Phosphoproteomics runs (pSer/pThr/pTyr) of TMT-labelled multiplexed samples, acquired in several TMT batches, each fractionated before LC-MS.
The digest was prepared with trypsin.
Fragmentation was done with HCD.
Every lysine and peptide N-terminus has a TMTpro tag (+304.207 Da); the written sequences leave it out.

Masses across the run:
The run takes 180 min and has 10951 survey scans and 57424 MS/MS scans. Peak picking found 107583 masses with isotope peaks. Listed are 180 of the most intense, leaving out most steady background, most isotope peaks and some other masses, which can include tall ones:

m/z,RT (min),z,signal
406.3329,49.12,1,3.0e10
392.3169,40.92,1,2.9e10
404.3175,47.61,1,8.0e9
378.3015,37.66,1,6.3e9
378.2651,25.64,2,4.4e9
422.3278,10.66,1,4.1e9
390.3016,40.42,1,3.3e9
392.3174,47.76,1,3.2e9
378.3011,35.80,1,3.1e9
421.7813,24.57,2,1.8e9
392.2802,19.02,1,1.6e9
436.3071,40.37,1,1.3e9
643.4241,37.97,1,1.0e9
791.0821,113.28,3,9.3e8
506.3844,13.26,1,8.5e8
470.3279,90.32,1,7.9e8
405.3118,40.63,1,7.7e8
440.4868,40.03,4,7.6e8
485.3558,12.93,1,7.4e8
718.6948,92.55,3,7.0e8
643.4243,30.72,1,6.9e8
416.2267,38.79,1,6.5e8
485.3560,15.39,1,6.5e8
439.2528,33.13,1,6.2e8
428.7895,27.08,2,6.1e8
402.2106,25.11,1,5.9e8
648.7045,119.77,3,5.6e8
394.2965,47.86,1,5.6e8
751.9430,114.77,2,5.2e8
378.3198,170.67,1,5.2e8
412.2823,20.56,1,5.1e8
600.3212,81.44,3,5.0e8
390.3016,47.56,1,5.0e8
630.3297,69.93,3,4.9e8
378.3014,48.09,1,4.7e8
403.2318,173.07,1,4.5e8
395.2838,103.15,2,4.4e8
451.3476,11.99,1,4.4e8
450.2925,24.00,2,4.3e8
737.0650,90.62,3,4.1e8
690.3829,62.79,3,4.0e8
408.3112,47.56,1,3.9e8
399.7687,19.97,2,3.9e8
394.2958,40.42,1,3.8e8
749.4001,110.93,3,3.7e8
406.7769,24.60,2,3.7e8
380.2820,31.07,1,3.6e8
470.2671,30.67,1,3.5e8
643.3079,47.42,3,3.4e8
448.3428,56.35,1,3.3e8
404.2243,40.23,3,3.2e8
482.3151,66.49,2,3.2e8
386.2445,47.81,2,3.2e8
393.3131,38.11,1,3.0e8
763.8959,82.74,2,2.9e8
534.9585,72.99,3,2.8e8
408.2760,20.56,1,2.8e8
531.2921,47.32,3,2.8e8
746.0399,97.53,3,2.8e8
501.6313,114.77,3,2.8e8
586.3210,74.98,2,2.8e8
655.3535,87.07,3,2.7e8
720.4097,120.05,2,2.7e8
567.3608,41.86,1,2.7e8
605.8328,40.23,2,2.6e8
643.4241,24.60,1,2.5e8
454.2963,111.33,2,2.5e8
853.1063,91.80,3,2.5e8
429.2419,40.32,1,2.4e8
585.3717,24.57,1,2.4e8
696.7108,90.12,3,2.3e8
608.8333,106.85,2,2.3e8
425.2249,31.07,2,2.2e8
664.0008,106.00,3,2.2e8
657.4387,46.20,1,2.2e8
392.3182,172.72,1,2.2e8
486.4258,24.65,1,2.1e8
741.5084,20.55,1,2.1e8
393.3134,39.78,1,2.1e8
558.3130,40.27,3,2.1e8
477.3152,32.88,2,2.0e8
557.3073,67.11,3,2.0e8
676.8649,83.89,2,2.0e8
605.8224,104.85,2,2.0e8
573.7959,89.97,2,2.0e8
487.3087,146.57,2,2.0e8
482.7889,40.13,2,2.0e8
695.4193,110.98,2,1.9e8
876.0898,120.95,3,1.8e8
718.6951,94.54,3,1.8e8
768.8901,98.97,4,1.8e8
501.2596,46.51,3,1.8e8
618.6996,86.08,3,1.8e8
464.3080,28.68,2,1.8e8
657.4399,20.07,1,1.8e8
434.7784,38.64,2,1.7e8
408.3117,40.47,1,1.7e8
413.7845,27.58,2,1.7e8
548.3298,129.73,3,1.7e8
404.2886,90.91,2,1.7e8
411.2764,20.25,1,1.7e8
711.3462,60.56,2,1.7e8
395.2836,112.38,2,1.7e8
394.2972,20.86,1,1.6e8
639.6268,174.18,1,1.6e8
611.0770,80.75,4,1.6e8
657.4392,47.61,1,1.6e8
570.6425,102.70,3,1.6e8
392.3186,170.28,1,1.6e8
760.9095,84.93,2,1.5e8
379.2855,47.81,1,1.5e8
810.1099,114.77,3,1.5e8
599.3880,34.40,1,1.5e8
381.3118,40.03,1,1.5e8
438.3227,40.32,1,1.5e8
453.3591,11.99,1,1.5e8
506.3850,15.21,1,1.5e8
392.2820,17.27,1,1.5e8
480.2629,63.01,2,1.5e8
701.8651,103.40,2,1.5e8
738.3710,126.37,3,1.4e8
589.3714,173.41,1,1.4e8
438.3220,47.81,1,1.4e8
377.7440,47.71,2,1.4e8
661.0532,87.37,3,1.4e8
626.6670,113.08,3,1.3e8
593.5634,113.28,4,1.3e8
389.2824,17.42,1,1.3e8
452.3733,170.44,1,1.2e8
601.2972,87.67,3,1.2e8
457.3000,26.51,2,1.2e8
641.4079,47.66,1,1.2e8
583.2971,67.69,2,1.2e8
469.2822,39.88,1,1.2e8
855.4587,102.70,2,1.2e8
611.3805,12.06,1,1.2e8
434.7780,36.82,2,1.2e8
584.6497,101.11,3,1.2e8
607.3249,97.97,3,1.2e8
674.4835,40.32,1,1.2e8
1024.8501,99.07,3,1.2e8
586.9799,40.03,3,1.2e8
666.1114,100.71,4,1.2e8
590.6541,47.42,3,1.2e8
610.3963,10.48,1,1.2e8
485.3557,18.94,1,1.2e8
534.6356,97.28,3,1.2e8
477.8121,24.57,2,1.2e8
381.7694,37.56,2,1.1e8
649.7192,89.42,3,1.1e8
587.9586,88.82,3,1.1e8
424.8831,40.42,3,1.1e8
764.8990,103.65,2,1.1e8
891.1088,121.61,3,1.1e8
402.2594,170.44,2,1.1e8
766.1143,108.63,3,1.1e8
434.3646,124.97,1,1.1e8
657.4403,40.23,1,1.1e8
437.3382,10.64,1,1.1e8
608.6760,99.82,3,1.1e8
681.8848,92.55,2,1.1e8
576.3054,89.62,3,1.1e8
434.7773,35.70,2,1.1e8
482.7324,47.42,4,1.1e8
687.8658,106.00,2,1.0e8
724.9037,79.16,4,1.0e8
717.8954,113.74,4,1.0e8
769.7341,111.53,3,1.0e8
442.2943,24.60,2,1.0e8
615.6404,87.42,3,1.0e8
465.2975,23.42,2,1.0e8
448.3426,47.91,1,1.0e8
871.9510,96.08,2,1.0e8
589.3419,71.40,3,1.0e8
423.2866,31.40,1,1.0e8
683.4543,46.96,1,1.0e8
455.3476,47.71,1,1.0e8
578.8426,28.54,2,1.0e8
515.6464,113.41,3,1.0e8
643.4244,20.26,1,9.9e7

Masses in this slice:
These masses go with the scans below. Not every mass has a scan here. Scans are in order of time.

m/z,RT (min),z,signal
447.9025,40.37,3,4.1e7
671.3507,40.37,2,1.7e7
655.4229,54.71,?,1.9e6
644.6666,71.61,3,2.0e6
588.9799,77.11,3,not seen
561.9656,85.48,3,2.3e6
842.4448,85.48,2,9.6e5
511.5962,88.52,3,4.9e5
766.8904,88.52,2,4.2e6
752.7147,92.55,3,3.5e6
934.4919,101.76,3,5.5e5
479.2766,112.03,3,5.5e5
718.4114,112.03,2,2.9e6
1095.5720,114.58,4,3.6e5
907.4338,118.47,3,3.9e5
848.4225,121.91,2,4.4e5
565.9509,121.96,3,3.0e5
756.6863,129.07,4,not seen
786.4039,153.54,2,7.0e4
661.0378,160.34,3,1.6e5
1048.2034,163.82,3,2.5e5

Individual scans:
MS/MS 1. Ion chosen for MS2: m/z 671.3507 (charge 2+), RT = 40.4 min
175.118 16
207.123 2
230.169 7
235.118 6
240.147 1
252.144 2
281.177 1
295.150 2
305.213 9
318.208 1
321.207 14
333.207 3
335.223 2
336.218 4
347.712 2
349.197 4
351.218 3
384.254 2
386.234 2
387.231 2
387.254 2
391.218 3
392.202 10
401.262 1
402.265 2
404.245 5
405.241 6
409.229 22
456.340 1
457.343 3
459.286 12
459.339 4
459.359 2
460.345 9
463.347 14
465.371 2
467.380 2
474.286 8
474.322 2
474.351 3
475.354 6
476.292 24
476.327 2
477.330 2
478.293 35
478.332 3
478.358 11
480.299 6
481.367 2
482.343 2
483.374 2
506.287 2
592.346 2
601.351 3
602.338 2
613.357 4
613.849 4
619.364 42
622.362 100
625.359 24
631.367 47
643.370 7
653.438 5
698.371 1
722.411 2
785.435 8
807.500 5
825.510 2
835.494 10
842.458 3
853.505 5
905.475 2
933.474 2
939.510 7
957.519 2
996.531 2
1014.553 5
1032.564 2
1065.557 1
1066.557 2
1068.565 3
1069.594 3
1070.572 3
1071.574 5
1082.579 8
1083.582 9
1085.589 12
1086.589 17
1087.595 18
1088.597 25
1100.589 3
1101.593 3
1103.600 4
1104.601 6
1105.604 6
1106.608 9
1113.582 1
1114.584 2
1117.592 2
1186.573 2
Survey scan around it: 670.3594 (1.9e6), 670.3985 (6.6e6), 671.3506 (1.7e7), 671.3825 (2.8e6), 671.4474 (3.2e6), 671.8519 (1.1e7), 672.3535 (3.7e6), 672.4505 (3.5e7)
First choice: PGPS(+79.97)PLPHR
Confidence: 0.99
Fragment assignments:
622.362  prec-H3PO4++
619.364  y5
625.359  b4-H3PO4
409.229  y3
175.118  y1
459.286  b2
392.202  y3-NH3
835.494  b6-H3PO4
305.213  intact tag
785.435  y7-H3PO4
842.458  y8-H3PO4
391.218  y3-H2O
722.411  b5-H3PO4
295.150  y2-NH3
402.265  b1
602.338  y5-NH3
905.475  a6
933.474  b6

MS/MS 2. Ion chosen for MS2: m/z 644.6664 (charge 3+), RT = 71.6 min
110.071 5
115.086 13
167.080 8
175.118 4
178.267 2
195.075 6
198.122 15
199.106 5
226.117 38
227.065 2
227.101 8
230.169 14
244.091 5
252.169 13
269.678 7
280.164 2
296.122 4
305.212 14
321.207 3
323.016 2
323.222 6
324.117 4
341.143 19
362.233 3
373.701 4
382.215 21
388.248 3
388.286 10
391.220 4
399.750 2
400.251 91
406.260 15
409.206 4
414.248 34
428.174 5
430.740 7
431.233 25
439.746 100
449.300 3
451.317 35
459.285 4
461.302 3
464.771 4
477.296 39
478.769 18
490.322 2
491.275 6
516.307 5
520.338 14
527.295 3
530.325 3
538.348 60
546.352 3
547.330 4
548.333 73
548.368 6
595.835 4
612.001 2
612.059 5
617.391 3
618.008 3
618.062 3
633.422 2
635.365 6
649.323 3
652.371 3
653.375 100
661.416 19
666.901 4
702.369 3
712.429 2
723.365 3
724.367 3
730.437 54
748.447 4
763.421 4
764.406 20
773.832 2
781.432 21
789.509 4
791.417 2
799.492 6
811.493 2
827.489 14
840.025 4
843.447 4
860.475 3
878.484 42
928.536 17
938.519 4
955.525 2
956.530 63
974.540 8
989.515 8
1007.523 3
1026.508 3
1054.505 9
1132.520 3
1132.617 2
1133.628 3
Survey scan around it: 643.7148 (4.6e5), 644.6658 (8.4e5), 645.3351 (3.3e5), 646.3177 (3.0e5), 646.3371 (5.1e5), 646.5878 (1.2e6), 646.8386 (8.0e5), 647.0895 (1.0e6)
First choice: TAALS(+79.97)PEPQDSK
Confidence: 0.99
Fragment assignments:
439.746  y5++
653.375  y3
548.333  b3
956.530  b7-H3PO4
538.348  y2
730.437  b5-H3PO4
878.484  y5
477.296  b2
226.117  internal PQ
451.317  y1
431.233  y5-NH3++
781.432  y4
382.215  y4-H2O++
764.406  y4-NH3
661.416  b4
341.143  internal PQD
406.260  b1
198.122  internal PQ-CO
827.489  b6-H3PO4
305.212  intact tag
520.338  a3
1054.505  b7
989.515  y6-H2O
227.101  internal PE
269.678  y2++
430.740  y5-H2O++
635.365  y3-H2O
244.091  internal QD
199.106  internal PE-CO
428.174  internal PQDS
459.285  b2-H2O
391.220  y4++
763.421  y4-H2O
1026.508  a7
1007.523  y6
449.300  a2
860.475  y5-H2O
530.325  b3-H2O
633.422  a4

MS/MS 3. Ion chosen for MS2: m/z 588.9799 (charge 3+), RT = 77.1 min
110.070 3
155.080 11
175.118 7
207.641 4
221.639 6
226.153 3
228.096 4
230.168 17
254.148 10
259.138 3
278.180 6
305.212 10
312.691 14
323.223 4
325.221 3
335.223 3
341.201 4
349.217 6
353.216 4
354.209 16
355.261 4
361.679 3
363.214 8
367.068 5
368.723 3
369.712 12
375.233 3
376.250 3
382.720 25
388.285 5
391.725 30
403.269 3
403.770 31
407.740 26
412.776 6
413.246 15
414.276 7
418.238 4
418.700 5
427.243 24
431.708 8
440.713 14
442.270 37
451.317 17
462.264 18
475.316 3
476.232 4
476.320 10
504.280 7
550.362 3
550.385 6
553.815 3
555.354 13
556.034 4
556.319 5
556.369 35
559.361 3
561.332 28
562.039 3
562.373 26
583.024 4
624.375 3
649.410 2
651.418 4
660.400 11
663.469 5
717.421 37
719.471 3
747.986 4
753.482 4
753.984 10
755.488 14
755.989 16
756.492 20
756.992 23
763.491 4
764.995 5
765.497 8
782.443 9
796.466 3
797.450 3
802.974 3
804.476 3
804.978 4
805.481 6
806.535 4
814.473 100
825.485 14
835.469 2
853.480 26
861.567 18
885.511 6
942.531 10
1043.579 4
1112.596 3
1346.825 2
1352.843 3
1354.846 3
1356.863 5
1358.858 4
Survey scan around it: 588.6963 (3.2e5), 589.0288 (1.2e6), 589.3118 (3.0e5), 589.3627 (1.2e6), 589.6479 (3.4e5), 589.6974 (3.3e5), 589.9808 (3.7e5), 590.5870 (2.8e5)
First choice: HLS(+79.97)TGAPGVVSVTR
Confidence: 0.99
Fragment assignments:
814.473  y8
442.270  b1
717.421  y7
391.725  b5-H3PO4++
561.332  y5
853.480  b6-H3PO4
407.740  y8++
427.243  b6-H3PO4++
462.264  y4
312.691  b3-H3PO4++
440.713  b5++
555.354  b2
155.080  internal PG
660.400  y6
254.148  internal PGV
942.531  y10
305.212  intact tag
782.443  b5-H3PO4
431.708  b5-H2O++
363.214  b4-H3PO4++
504.280  b8-H3PO4++
414.276  a1
175.118  y1
221.639  b1++
885.511  y9
278.180  b2++
556.319  prec-H3PO4+++
476.232  b6++
1043.579  y11
353.216  internal PGVV
796.466  y8-H2O
624.375  b3-H3PO4
1112.596  y12-H3PO4
361.679  b3++
259.138  y2-NH3
110.070  immonium H
375.233  y3
553.815  b9-H3PO4++
797.450  y8-NH3

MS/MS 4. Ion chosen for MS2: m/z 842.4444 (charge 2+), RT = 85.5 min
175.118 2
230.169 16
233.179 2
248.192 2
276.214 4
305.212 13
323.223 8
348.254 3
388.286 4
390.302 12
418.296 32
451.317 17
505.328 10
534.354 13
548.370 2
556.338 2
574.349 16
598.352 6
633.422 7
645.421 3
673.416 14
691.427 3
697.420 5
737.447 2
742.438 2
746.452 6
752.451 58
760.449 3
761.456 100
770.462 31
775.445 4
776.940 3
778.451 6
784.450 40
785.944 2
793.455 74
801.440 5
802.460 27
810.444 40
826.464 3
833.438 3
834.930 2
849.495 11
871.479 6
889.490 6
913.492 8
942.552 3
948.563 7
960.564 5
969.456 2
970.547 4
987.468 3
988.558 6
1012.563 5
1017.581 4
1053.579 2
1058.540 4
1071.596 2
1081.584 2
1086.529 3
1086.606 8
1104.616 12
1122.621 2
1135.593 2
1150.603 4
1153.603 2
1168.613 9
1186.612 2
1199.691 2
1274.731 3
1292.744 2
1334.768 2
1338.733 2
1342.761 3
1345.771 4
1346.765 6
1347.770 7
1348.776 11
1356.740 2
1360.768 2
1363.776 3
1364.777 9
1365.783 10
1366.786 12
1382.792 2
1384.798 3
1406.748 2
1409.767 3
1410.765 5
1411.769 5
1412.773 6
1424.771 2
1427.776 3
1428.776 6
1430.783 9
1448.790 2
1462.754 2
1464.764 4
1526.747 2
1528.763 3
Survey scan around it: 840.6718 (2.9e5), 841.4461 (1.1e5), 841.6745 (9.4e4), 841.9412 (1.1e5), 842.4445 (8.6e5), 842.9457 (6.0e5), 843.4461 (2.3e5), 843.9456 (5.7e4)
First choice: ISS(+79.97)VSEVM(+15.99)K
Confidence: 0.99
Fragment assignments:
793.455  prec-H3PO4++
810.444  prec-CH4SO++
418.296  b1
451.317  y1
574.349  b3-H3PO4
673.416  b4-H3PO4
534.354  y2-CH4SO
305.212  intact tag
390.302  a1
849.495  y5-CH4SO
505.328  b2
1168.613  y8-H3PO4
913.492  y5
633.422  y3-CH4SO
948.563  y6-CH4SO
889.490  b6-H3PO4
988.558  b7-H3PO4
598.352  y2
697.420  y3
1012.563  y6
1058.540  a7
987.468  b6
833.438  prec-H2O++
760.449  b5-H3PO4
1086.529  b7
826.464  y4
1135.593  b8-H3PO4
969.456  b6-H2O
1081.584  y7-H3PO4

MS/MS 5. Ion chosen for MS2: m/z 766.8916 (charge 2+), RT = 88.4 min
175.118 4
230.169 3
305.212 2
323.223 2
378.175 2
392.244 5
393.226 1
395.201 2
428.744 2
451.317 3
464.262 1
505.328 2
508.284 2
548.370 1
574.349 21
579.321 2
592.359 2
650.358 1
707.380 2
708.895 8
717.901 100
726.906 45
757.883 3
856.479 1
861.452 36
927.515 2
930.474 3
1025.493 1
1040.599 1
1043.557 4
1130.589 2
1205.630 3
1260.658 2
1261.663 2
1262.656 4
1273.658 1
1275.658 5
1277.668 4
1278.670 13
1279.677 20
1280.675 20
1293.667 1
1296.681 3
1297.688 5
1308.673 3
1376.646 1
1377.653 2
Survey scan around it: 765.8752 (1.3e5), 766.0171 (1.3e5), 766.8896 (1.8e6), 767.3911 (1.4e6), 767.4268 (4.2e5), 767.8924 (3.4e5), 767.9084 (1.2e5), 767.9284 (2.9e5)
First choice: SLS(+79.97)PGGAALGYR
Confidence: 0.99
Fragment assignments:
717.901  prec-H3PO4++
861.452  y9
574.349  b3-H3PO4
392.244  b1
175.118  y1
1043.557  y11-H3PO4
930.474  y10-H3PO4
757.883  prec-H2O++
505.328  b2
927.515  b8-H3PO4
305.212  intact tag
707.380  y7
395.201  y3
378.175  y3-NH3
508.284  y4
579.321  y5
856.479  b7-H3PO4
1040.599  b9-H3PO4
650.358  y6
1025.493  b8

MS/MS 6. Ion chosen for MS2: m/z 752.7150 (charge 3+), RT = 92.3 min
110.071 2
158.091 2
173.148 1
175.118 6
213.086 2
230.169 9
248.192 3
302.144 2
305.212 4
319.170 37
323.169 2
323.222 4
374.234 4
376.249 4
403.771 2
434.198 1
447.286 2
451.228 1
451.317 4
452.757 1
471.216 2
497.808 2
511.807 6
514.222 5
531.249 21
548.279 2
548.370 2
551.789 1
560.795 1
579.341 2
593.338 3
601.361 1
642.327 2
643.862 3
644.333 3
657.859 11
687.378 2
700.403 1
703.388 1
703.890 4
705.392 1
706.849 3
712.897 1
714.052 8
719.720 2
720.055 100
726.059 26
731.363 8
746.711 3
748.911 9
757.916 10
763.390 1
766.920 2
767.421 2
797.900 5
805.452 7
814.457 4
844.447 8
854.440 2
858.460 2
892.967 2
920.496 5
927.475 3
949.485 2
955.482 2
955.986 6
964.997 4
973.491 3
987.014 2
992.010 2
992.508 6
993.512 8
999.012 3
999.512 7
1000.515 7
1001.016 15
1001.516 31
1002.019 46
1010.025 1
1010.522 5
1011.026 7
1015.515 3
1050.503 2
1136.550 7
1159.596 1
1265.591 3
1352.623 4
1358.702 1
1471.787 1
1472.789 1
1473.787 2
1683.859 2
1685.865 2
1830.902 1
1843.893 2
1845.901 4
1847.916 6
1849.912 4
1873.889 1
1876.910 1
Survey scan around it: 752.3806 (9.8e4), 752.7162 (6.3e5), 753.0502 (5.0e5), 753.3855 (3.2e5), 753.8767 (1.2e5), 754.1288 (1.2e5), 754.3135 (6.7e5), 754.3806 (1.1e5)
First choice: S(+79.97)KSEYELSIPDSGR
Confidence: 0.99
Fragment assignments:
720.055  prec-H3PO4+++
319.170  y3
531.249  y5
657.859  b6-H3PO4++
757.916  b8-H3PO4++
844.447  y8
731.363  y7
1136.550  y10
511.807  b4-H3PO4++
175.118  y1
920.496  b11-H3PO4++
514.222  y5-NH3
797.900  b8-H2O++
305.212  intact tag
1352.623  y12
814.457  b9-H3PO4++
973.491  y9
593.338  b5-H3PO4++
746.711  prec-H2O+++
706.849  b6++
1265.591  y11
644.333  y6
892.967  y13++
447.286  b3-H3PO4++
403.771  b2-H3PO4++
854.440  b9-H2O++
955.482  y9-H2O
302.144  y3-NH3
642.327  b5++
213.086  internal PD
158.091  y1-NH3
763.390  b7++
434.198  y4
560.795  b4++
452.757  b2++
551.789  b4-H2O++

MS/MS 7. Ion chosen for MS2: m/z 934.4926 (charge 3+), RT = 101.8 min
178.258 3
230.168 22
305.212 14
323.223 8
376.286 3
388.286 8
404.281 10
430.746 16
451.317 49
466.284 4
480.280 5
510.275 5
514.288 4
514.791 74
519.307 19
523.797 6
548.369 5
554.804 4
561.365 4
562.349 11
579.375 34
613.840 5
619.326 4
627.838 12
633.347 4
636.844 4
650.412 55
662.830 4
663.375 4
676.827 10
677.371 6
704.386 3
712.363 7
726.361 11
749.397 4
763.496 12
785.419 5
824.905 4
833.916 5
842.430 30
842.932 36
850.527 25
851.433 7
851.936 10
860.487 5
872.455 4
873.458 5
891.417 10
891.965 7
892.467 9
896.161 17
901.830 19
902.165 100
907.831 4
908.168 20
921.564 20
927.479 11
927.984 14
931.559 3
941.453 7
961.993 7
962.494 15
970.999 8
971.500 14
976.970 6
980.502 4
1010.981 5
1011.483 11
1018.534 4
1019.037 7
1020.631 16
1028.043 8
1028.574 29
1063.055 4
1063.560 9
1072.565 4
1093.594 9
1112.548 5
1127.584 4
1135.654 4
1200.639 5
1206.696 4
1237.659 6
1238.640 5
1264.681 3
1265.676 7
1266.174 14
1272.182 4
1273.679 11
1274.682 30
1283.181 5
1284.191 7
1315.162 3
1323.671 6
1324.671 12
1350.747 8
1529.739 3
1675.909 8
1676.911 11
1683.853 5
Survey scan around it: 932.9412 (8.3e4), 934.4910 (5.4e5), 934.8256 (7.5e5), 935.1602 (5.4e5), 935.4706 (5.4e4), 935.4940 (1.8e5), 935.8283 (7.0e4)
First choice: VDNARVS(+79.97)PEVGSADVASIAQK
Confidence: 0.99
Fragment assignments:
514.791  b7-H3PO4++
650.412  y3
451.317  y1
842.932  b14-H3PO4++ M+1
579.375  y2
842.430  b14-H3PO4++
1028.574  b7-H3PO4
850.527  y5
921.564  y6
901.830  prec-H3PO4+++
519.307  b2
1020.631  y7
430.746  b5++
962.494  y16-H2O++
971.500  y16++
305.212  intact tag
927.984  b16-H3PO4++ M+1
763.496  y4
627.838  b9-H3PO4++
562.349  y2-NH3
1676.911  y14 M+1
1011.483  b17-H2O++ M+1
927.479  b16-H3PO4++
726.361  b10++
404.281  b1
676.827  b9++
891.417  b14++
1063.560  b19-H3PO4++ M+1
892.467  b15-H3PO4++ M+1
970.999  b17-H3PO4++
1350.747  y11
1675.909  y14
891.965  b15-H3PO4++
677.371  b10-H3PO4++
1683.853  b14-H3PO4
1010.981  b17-H2O++
860.487  b5
480.280  b6++
1063.055  b19-H3PO4++
633.347  b3
1206.696  y9
561.365  y2-H2O
749.397  b12-H3PO4++
1135.654  y8
824.905  b13-H2O++
376.286  a1
704.386  b4

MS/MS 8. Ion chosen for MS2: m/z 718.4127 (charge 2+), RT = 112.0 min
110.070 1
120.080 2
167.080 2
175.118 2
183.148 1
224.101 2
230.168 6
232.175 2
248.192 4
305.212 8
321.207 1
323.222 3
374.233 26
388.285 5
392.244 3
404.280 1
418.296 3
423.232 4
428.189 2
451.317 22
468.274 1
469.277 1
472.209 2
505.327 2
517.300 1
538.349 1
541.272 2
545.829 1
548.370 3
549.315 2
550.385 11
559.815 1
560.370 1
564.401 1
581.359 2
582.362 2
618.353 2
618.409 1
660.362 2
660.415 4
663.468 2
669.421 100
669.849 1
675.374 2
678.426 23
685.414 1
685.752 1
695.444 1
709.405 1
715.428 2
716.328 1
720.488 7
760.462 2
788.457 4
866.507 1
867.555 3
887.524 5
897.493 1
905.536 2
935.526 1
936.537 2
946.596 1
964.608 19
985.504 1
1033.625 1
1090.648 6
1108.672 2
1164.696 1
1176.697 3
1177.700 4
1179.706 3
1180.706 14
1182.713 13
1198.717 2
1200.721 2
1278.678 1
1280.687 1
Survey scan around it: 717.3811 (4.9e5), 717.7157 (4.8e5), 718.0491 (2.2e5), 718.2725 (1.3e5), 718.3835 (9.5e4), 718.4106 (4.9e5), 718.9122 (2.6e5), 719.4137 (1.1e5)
First choice: S(+79.97)PFGIVK
Confidence: 0.99
Fragment assignments:
669.421  prec-H3PO4++
451.317  y1
964.608  y6
550.385  y2
305.212  intact tag
720.488  y4
887.524  b6-H3PO4
788.457  b5-H3PO4
867.555  y5
675.374  b4-H3PO4
663.468  y3
472.209  b1
618.353  b3-H3PO4
120.080  immonium F
541.272  a2
716.328  b3
985.504  b6
709.405  prec-H2O++

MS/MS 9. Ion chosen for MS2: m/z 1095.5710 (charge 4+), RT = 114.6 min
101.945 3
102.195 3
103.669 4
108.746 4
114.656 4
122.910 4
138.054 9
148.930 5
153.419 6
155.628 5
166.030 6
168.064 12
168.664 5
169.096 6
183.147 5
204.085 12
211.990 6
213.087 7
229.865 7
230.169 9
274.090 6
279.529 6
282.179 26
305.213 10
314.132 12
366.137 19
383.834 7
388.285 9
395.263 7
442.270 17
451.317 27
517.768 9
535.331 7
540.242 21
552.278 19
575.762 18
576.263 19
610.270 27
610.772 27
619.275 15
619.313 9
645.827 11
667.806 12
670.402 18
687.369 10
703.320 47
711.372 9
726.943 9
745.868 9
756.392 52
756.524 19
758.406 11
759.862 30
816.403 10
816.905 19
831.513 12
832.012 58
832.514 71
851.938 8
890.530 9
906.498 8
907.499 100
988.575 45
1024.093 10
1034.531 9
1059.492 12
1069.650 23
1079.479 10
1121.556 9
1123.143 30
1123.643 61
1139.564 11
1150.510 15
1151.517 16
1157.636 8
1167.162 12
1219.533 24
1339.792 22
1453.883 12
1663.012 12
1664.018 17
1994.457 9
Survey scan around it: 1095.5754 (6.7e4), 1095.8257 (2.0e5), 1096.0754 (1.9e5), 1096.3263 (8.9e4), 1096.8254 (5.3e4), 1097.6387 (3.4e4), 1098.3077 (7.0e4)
First choice: HSGTS(+79.97)PQASPALLTEEGSPTAPTDPILKPEETK
Confidence: 0.98
Fragment assignments:
907.499  y5
832.514  y9++ M+1
1123.643  y15++ M+1
832.012  y9++
756.392  b5-H3PO4
703.320  b11++
988.575  y12++
759.862  b12++
1123.143  y15++
451.317  y1
610.772  b9-H2O++ M+1
610.270  b9-H2O++
282.179  internal PAL
1219.533  b9-H2O
1339.792  y6
540.242  b7++
576.263  b8++ M+1
816.905  b13++ M+1
756.524  internal PILK
552.278  internal PQASPA
575.762  b8++
670.402  y6++
442.270  b1
1664.018  y9 M+1
1151.517  b8 M+1
619.275  b9++
1150.510  b8
314.132  internal PTD
1663.012  y9
667.806  b10++
1139.564  b9-H3PO4
816.403  b13++
1079.479  b7
1024.093  y13++
305.213  intact tag
687.369  b4
726.943  y7++
395.263  internal PALL
213.087  internal DP
169.096  internal PA

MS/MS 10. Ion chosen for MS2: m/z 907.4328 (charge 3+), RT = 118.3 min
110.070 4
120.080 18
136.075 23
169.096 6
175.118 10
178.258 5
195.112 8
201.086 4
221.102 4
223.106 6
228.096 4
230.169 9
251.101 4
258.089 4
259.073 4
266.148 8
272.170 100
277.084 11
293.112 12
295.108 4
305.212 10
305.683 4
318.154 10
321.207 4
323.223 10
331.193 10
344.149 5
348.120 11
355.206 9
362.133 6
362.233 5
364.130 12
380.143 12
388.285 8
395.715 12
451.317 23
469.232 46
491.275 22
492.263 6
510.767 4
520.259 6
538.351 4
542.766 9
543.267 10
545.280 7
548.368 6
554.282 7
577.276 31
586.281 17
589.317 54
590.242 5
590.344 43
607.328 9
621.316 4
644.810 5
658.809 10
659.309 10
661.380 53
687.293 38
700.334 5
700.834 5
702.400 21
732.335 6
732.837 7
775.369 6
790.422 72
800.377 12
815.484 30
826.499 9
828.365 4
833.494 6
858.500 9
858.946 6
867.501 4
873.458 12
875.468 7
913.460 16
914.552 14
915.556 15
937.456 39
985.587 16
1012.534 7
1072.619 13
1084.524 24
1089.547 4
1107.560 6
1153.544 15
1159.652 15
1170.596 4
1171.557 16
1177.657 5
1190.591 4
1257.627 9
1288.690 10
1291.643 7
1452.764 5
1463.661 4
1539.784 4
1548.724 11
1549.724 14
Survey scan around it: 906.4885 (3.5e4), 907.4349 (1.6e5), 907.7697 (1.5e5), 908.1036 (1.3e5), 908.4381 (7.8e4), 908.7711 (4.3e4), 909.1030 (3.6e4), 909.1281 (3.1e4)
First choice: GEVAEM(+15.99)FSYESSAVILPHT(+79.97)PR
Confidence: 0.99
Fragment assignments:
272.170  y2
790.422  b5
589.317  y5-H3PO4
661.380  b4
590.344  b3
937.456  b6
687.293  y5
815.484  y7-H3PO4
1084.524  b7
136.075  immonium Y
491.275  b2
702.400  y6-H3PO4
120.080  immonium F
1171.557  b8
913.460  y7
985.587  y9-H3PO4
1159.652  y11-H3PO4
1153.544  b8-H2O
915.556  y8-H3PO4 M+1
914.552  y8-H3PO4
1549.724  y13
1072.619  y10-H3PO4
380.143  internal SYE
873.458  b6-CH4SO
800.377  y6
293.112  internal YE
277.084  internal EM(+15.99)
348.120  internal AEM(+15.99)
305.212  intact tag
1288.690  y12-H3PO4
175.118  y1
355.206  y3-H3PO4
1257.627  y11
1012.534  y8
775.369  y13++
492.263  y4-H3PO4
1107.560  b8-CH4SO
223.106  internal SY-CO
362.133  internal SYE-H2O
344.149  y5++
590.242  y4
362.233  b1
259.073  internal EM(+15.99)-H2O
1463.661  b10
251.101  internal SY
1170.596  y10
295.108  internal M(+15.99)F
201.086  internal AE
110.070  immonium H

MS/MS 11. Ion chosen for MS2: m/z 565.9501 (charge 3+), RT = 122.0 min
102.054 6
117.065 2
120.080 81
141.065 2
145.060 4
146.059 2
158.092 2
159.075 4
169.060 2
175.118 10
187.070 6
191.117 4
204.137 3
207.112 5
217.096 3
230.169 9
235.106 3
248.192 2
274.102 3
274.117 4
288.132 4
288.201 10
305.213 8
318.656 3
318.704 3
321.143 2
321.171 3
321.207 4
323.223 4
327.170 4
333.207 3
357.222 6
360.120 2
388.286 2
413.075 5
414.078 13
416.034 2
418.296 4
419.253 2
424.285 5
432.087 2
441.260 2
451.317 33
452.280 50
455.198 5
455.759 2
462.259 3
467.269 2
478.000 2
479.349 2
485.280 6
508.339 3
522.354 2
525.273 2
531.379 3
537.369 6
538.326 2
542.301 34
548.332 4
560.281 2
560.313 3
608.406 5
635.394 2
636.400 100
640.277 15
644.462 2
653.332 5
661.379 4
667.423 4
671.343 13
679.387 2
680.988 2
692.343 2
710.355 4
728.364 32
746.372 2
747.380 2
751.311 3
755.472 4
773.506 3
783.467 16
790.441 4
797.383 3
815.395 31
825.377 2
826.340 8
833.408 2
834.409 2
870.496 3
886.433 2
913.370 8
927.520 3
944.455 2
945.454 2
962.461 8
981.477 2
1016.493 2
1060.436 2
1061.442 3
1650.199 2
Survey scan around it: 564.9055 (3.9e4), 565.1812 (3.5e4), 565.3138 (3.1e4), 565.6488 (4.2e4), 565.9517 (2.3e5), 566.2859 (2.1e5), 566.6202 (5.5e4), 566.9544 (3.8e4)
First choice: FIAFSGEGQS(+79.97)LR
Confidence: 0.99
Fragment assignments:
636.400  b3
120.080  immonium F
452.280  b1
542.301  y5-H3PO4
728.364  y7-H3PO4
815.395  y8-H3PO4
783.467  b4
640.277  y5
671.343  y6-H3PO4
288.201  y2
175.118  y1
305.213  intact tag
826.340  y7
962.461  y9-H3PO4
913.370  y8
537.369  a2
357.222  y3-H3PO4
102.054  immonium E
187.070  internal GE
485.280  y4-H3PO4
455.198  y3
424.285  a1
608.406  a3
207.112  internal FS-CO
145.060  internal SG
755.472  a4
159.075  internal GE-CO
870.496  b5
274.102  internal SGE
927.520  b6
235.106  internal FS
751.311  y6-H2O
217.096  internal FS-H2O
158.092  y1-NH3
1060.436  y9
169.060  internal GE-H2O
117.065  internal SG-CO

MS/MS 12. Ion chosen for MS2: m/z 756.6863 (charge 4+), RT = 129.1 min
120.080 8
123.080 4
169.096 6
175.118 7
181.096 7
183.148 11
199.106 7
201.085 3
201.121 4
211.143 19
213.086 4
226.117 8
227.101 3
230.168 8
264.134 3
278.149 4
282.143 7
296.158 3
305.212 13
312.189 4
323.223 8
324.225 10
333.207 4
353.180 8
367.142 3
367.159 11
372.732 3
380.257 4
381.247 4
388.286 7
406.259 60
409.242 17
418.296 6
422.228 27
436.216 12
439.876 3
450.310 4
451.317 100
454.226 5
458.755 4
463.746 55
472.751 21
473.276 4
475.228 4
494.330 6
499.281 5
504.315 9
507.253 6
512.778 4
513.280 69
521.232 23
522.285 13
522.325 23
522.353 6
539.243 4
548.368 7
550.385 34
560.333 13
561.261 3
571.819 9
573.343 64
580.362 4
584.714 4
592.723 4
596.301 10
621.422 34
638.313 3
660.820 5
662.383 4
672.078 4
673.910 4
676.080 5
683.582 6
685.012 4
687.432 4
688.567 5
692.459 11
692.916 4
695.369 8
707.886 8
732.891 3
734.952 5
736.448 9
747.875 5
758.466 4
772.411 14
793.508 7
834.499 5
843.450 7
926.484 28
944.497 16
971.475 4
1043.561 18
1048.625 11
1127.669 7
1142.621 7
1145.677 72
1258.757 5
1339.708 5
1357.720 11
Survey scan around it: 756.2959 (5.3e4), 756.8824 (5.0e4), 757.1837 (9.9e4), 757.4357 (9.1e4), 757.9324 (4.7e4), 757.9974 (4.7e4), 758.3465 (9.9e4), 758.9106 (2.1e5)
First choice: TPGPDATVVGSAPTPLLPPSATAAVK
Confidence: 0.99
Fragment assignments:
451.317  y1
1145.677  y9
573.343  y9++
406.259  b1
550.385  y2
621.422  y3
926.484  b7-H2O
522.325  internal PTPLL
211.143  internal PL
1043.561  b8
409.242  internal PTPL
944.497  b7
772.411  b5
305.212  intact tag
560.333  b3
1048.625  y8
692.459  y4
183.148  internal PL-CO
367.159  internal PGPD
1357.720  b12
324.225  internal PLL
353.180  internal PPSA
1127.669  y9-H2O
793.508  y5
282.143  internal PPS
1142.621  b9
199.106  internal PT
181.096  internal PT-H2O
843.450  b6
169.096  internal AP
1339.708  b12-H2O
734.952  y12++
454.226  internal PPSAT
1258.757  y10
539.243  internal PGPDAT
278.149  internal PTP-H2O
213.086  internal PD
201.121  internal TV
312.189  internal TPL
296.158  internal PTP
264.134  internal PPS-H2O

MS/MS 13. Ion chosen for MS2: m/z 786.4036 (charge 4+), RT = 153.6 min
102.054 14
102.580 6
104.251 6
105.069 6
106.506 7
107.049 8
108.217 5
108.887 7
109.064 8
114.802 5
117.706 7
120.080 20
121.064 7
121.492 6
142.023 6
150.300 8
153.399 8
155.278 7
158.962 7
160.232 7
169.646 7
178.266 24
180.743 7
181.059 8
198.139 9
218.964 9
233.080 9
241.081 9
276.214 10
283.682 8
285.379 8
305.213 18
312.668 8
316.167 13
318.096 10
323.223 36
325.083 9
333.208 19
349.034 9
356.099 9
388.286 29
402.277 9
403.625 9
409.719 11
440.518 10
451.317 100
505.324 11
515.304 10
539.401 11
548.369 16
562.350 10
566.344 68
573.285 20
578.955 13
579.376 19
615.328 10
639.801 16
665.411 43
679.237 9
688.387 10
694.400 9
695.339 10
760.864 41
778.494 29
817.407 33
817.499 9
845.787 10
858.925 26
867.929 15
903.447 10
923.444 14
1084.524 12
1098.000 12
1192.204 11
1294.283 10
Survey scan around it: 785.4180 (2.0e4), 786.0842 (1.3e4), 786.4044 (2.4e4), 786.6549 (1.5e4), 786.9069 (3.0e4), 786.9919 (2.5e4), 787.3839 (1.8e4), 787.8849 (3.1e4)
First choice: GSS(+79.97)PDVHTLLEITEESDAVLVDK
Confidence: 0.75
Close rivals: GS(+79.97)SPDVHTLLEITEESDAVLVDK (confidence 0.10)
Fragment assignments (first sequence):
451.317  y1
566.344  y2
665.411  y3
760.864  b11++
817.407  b12++
778.494  y4
858.925  b13-H2O++
333.208  y3++
305.213  intact tag
639.801  b9++
867.929  b13++
923.444  b14-H2O++
102.054  immonium E
1084.524  b18-H3PO4++
1098.000  b17++

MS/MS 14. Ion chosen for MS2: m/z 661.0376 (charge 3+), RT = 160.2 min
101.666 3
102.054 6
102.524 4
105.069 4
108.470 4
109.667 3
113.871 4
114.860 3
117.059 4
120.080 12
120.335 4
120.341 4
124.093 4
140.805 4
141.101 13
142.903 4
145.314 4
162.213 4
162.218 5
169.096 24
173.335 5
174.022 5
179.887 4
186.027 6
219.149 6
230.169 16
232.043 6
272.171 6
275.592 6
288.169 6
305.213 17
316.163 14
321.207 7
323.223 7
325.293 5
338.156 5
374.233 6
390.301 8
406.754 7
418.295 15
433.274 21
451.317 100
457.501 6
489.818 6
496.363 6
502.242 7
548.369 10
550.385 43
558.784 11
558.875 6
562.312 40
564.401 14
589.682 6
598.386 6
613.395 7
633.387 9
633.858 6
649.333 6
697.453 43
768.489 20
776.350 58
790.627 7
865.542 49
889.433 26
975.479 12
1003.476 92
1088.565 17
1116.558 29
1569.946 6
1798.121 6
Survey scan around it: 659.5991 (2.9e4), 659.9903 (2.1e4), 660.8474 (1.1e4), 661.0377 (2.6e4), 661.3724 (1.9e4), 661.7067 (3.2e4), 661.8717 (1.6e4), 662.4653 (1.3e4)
First choice: IY(+79.97)DLNIPAFVK
Confidence: 0.99
Fragment assignments:
451.317  y1
1003.476  b5
776.350  b3
865.542  y5
697.453  y3
550.385  y2
1116.558  b6
889.433  b4
169.096  internal PA
433.274  y5++
768.489  y4
1088.565  a6
305.213  intact tag
418.295  b1
316.163  internal PAF
141.101  internal PA-CO
120.080  immonium F
975.479  a5
390.301  a1
489.818  y6++

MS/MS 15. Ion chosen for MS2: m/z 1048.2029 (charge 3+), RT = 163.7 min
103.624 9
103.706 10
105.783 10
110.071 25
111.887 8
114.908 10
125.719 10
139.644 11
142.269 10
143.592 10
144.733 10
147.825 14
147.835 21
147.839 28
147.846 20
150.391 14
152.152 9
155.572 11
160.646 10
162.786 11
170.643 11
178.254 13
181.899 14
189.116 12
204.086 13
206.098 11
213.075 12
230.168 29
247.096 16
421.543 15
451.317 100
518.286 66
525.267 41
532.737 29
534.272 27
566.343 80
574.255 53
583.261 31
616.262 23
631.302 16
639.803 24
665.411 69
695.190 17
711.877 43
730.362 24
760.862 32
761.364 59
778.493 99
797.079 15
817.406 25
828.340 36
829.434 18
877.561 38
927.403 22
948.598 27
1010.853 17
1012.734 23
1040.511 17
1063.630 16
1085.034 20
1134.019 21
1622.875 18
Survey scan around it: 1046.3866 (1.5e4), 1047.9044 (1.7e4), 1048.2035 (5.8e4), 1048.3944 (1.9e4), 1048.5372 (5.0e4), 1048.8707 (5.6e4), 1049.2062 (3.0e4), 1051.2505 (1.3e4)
First choice: GSS(+79.97)PDVHTLLEITEESDAVLVDK
Confidence: 0.80
Close rivals: GS(+79.97)SPDVHTLLEITEESDAVLVDK (confidence 0.20)
Fragment assignments (first sequence):
451.317  y1
778.493  y4
566.343  y2
665.411  y3
518.286  b3-H3PO4
574.255  b8-H2O++
711.877  b11-H3PO4++
877.561  y5
828.340  b5
760.862  b11++
583.261  b8++
532.737  b7++
948.598  y6
534.272  b8-H3PO4++
817.406  b12++
110.071  immonium H
639.803  b9++
730.362  b5-H3PO4
616.262  b3
927.403  b6
1622.875  y12
829.434  b6-H3PO4
1063.630  y7

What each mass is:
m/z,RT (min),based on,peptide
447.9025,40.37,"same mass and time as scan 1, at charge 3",PGPS(+79.97)PLPHR
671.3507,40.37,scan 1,PGPS(+79.97)PLPHR
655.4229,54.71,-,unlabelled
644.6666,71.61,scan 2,TAALS(+79.97)PEPQDSK
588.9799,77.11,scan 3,HLS(+79.97)TGAPGVVSVTR
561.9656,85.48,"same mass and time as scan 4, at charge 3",ISS(+79.97)VSEVM(+15.99)K
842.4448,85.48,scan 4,ISS(+79.97)VSEVM(+15.99)K
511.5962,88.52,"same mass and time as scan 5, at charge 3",SLS(+79.97)PGGAALGYR
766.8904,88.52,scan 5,SLS(+79.97)PGGAALGYR
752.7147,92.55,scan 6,S(+79.97)KSEYELSIPDSGR
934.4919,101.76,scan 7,VDNARVS(+79.97)PEVGSADVASIAQK
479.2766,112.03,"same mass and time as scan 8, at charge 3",S(+79.97)PFGIVK
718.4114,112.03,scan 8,S(+79.97)PFGIVK
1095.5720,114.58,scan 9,HSGTS(+79.97)PQASPALLTEEGSPTAPTDPILKPEETK
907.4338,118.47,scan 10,GEVAEM(+15.99)FSYESSAVILPHT(+79.97)PR
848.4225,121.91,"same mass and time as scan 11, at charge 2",FIAFSGEGQS(+79.97)LR
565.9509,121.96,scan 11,FIAFSGEGQS(+79.97)LR
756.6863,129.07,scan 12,TPGPDATVVGSAPTPLLPPSATAAVK
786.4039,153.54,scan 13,GSS(+79.97)PDVHTLLEITEESDAVLVDK (site uncertain)
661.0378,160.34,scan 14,IY(+79.97)DLNIPAFVK
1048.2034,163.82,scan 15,GSS(+79.97)PDVHTLLEITEESDAVLVDK (site uncertain)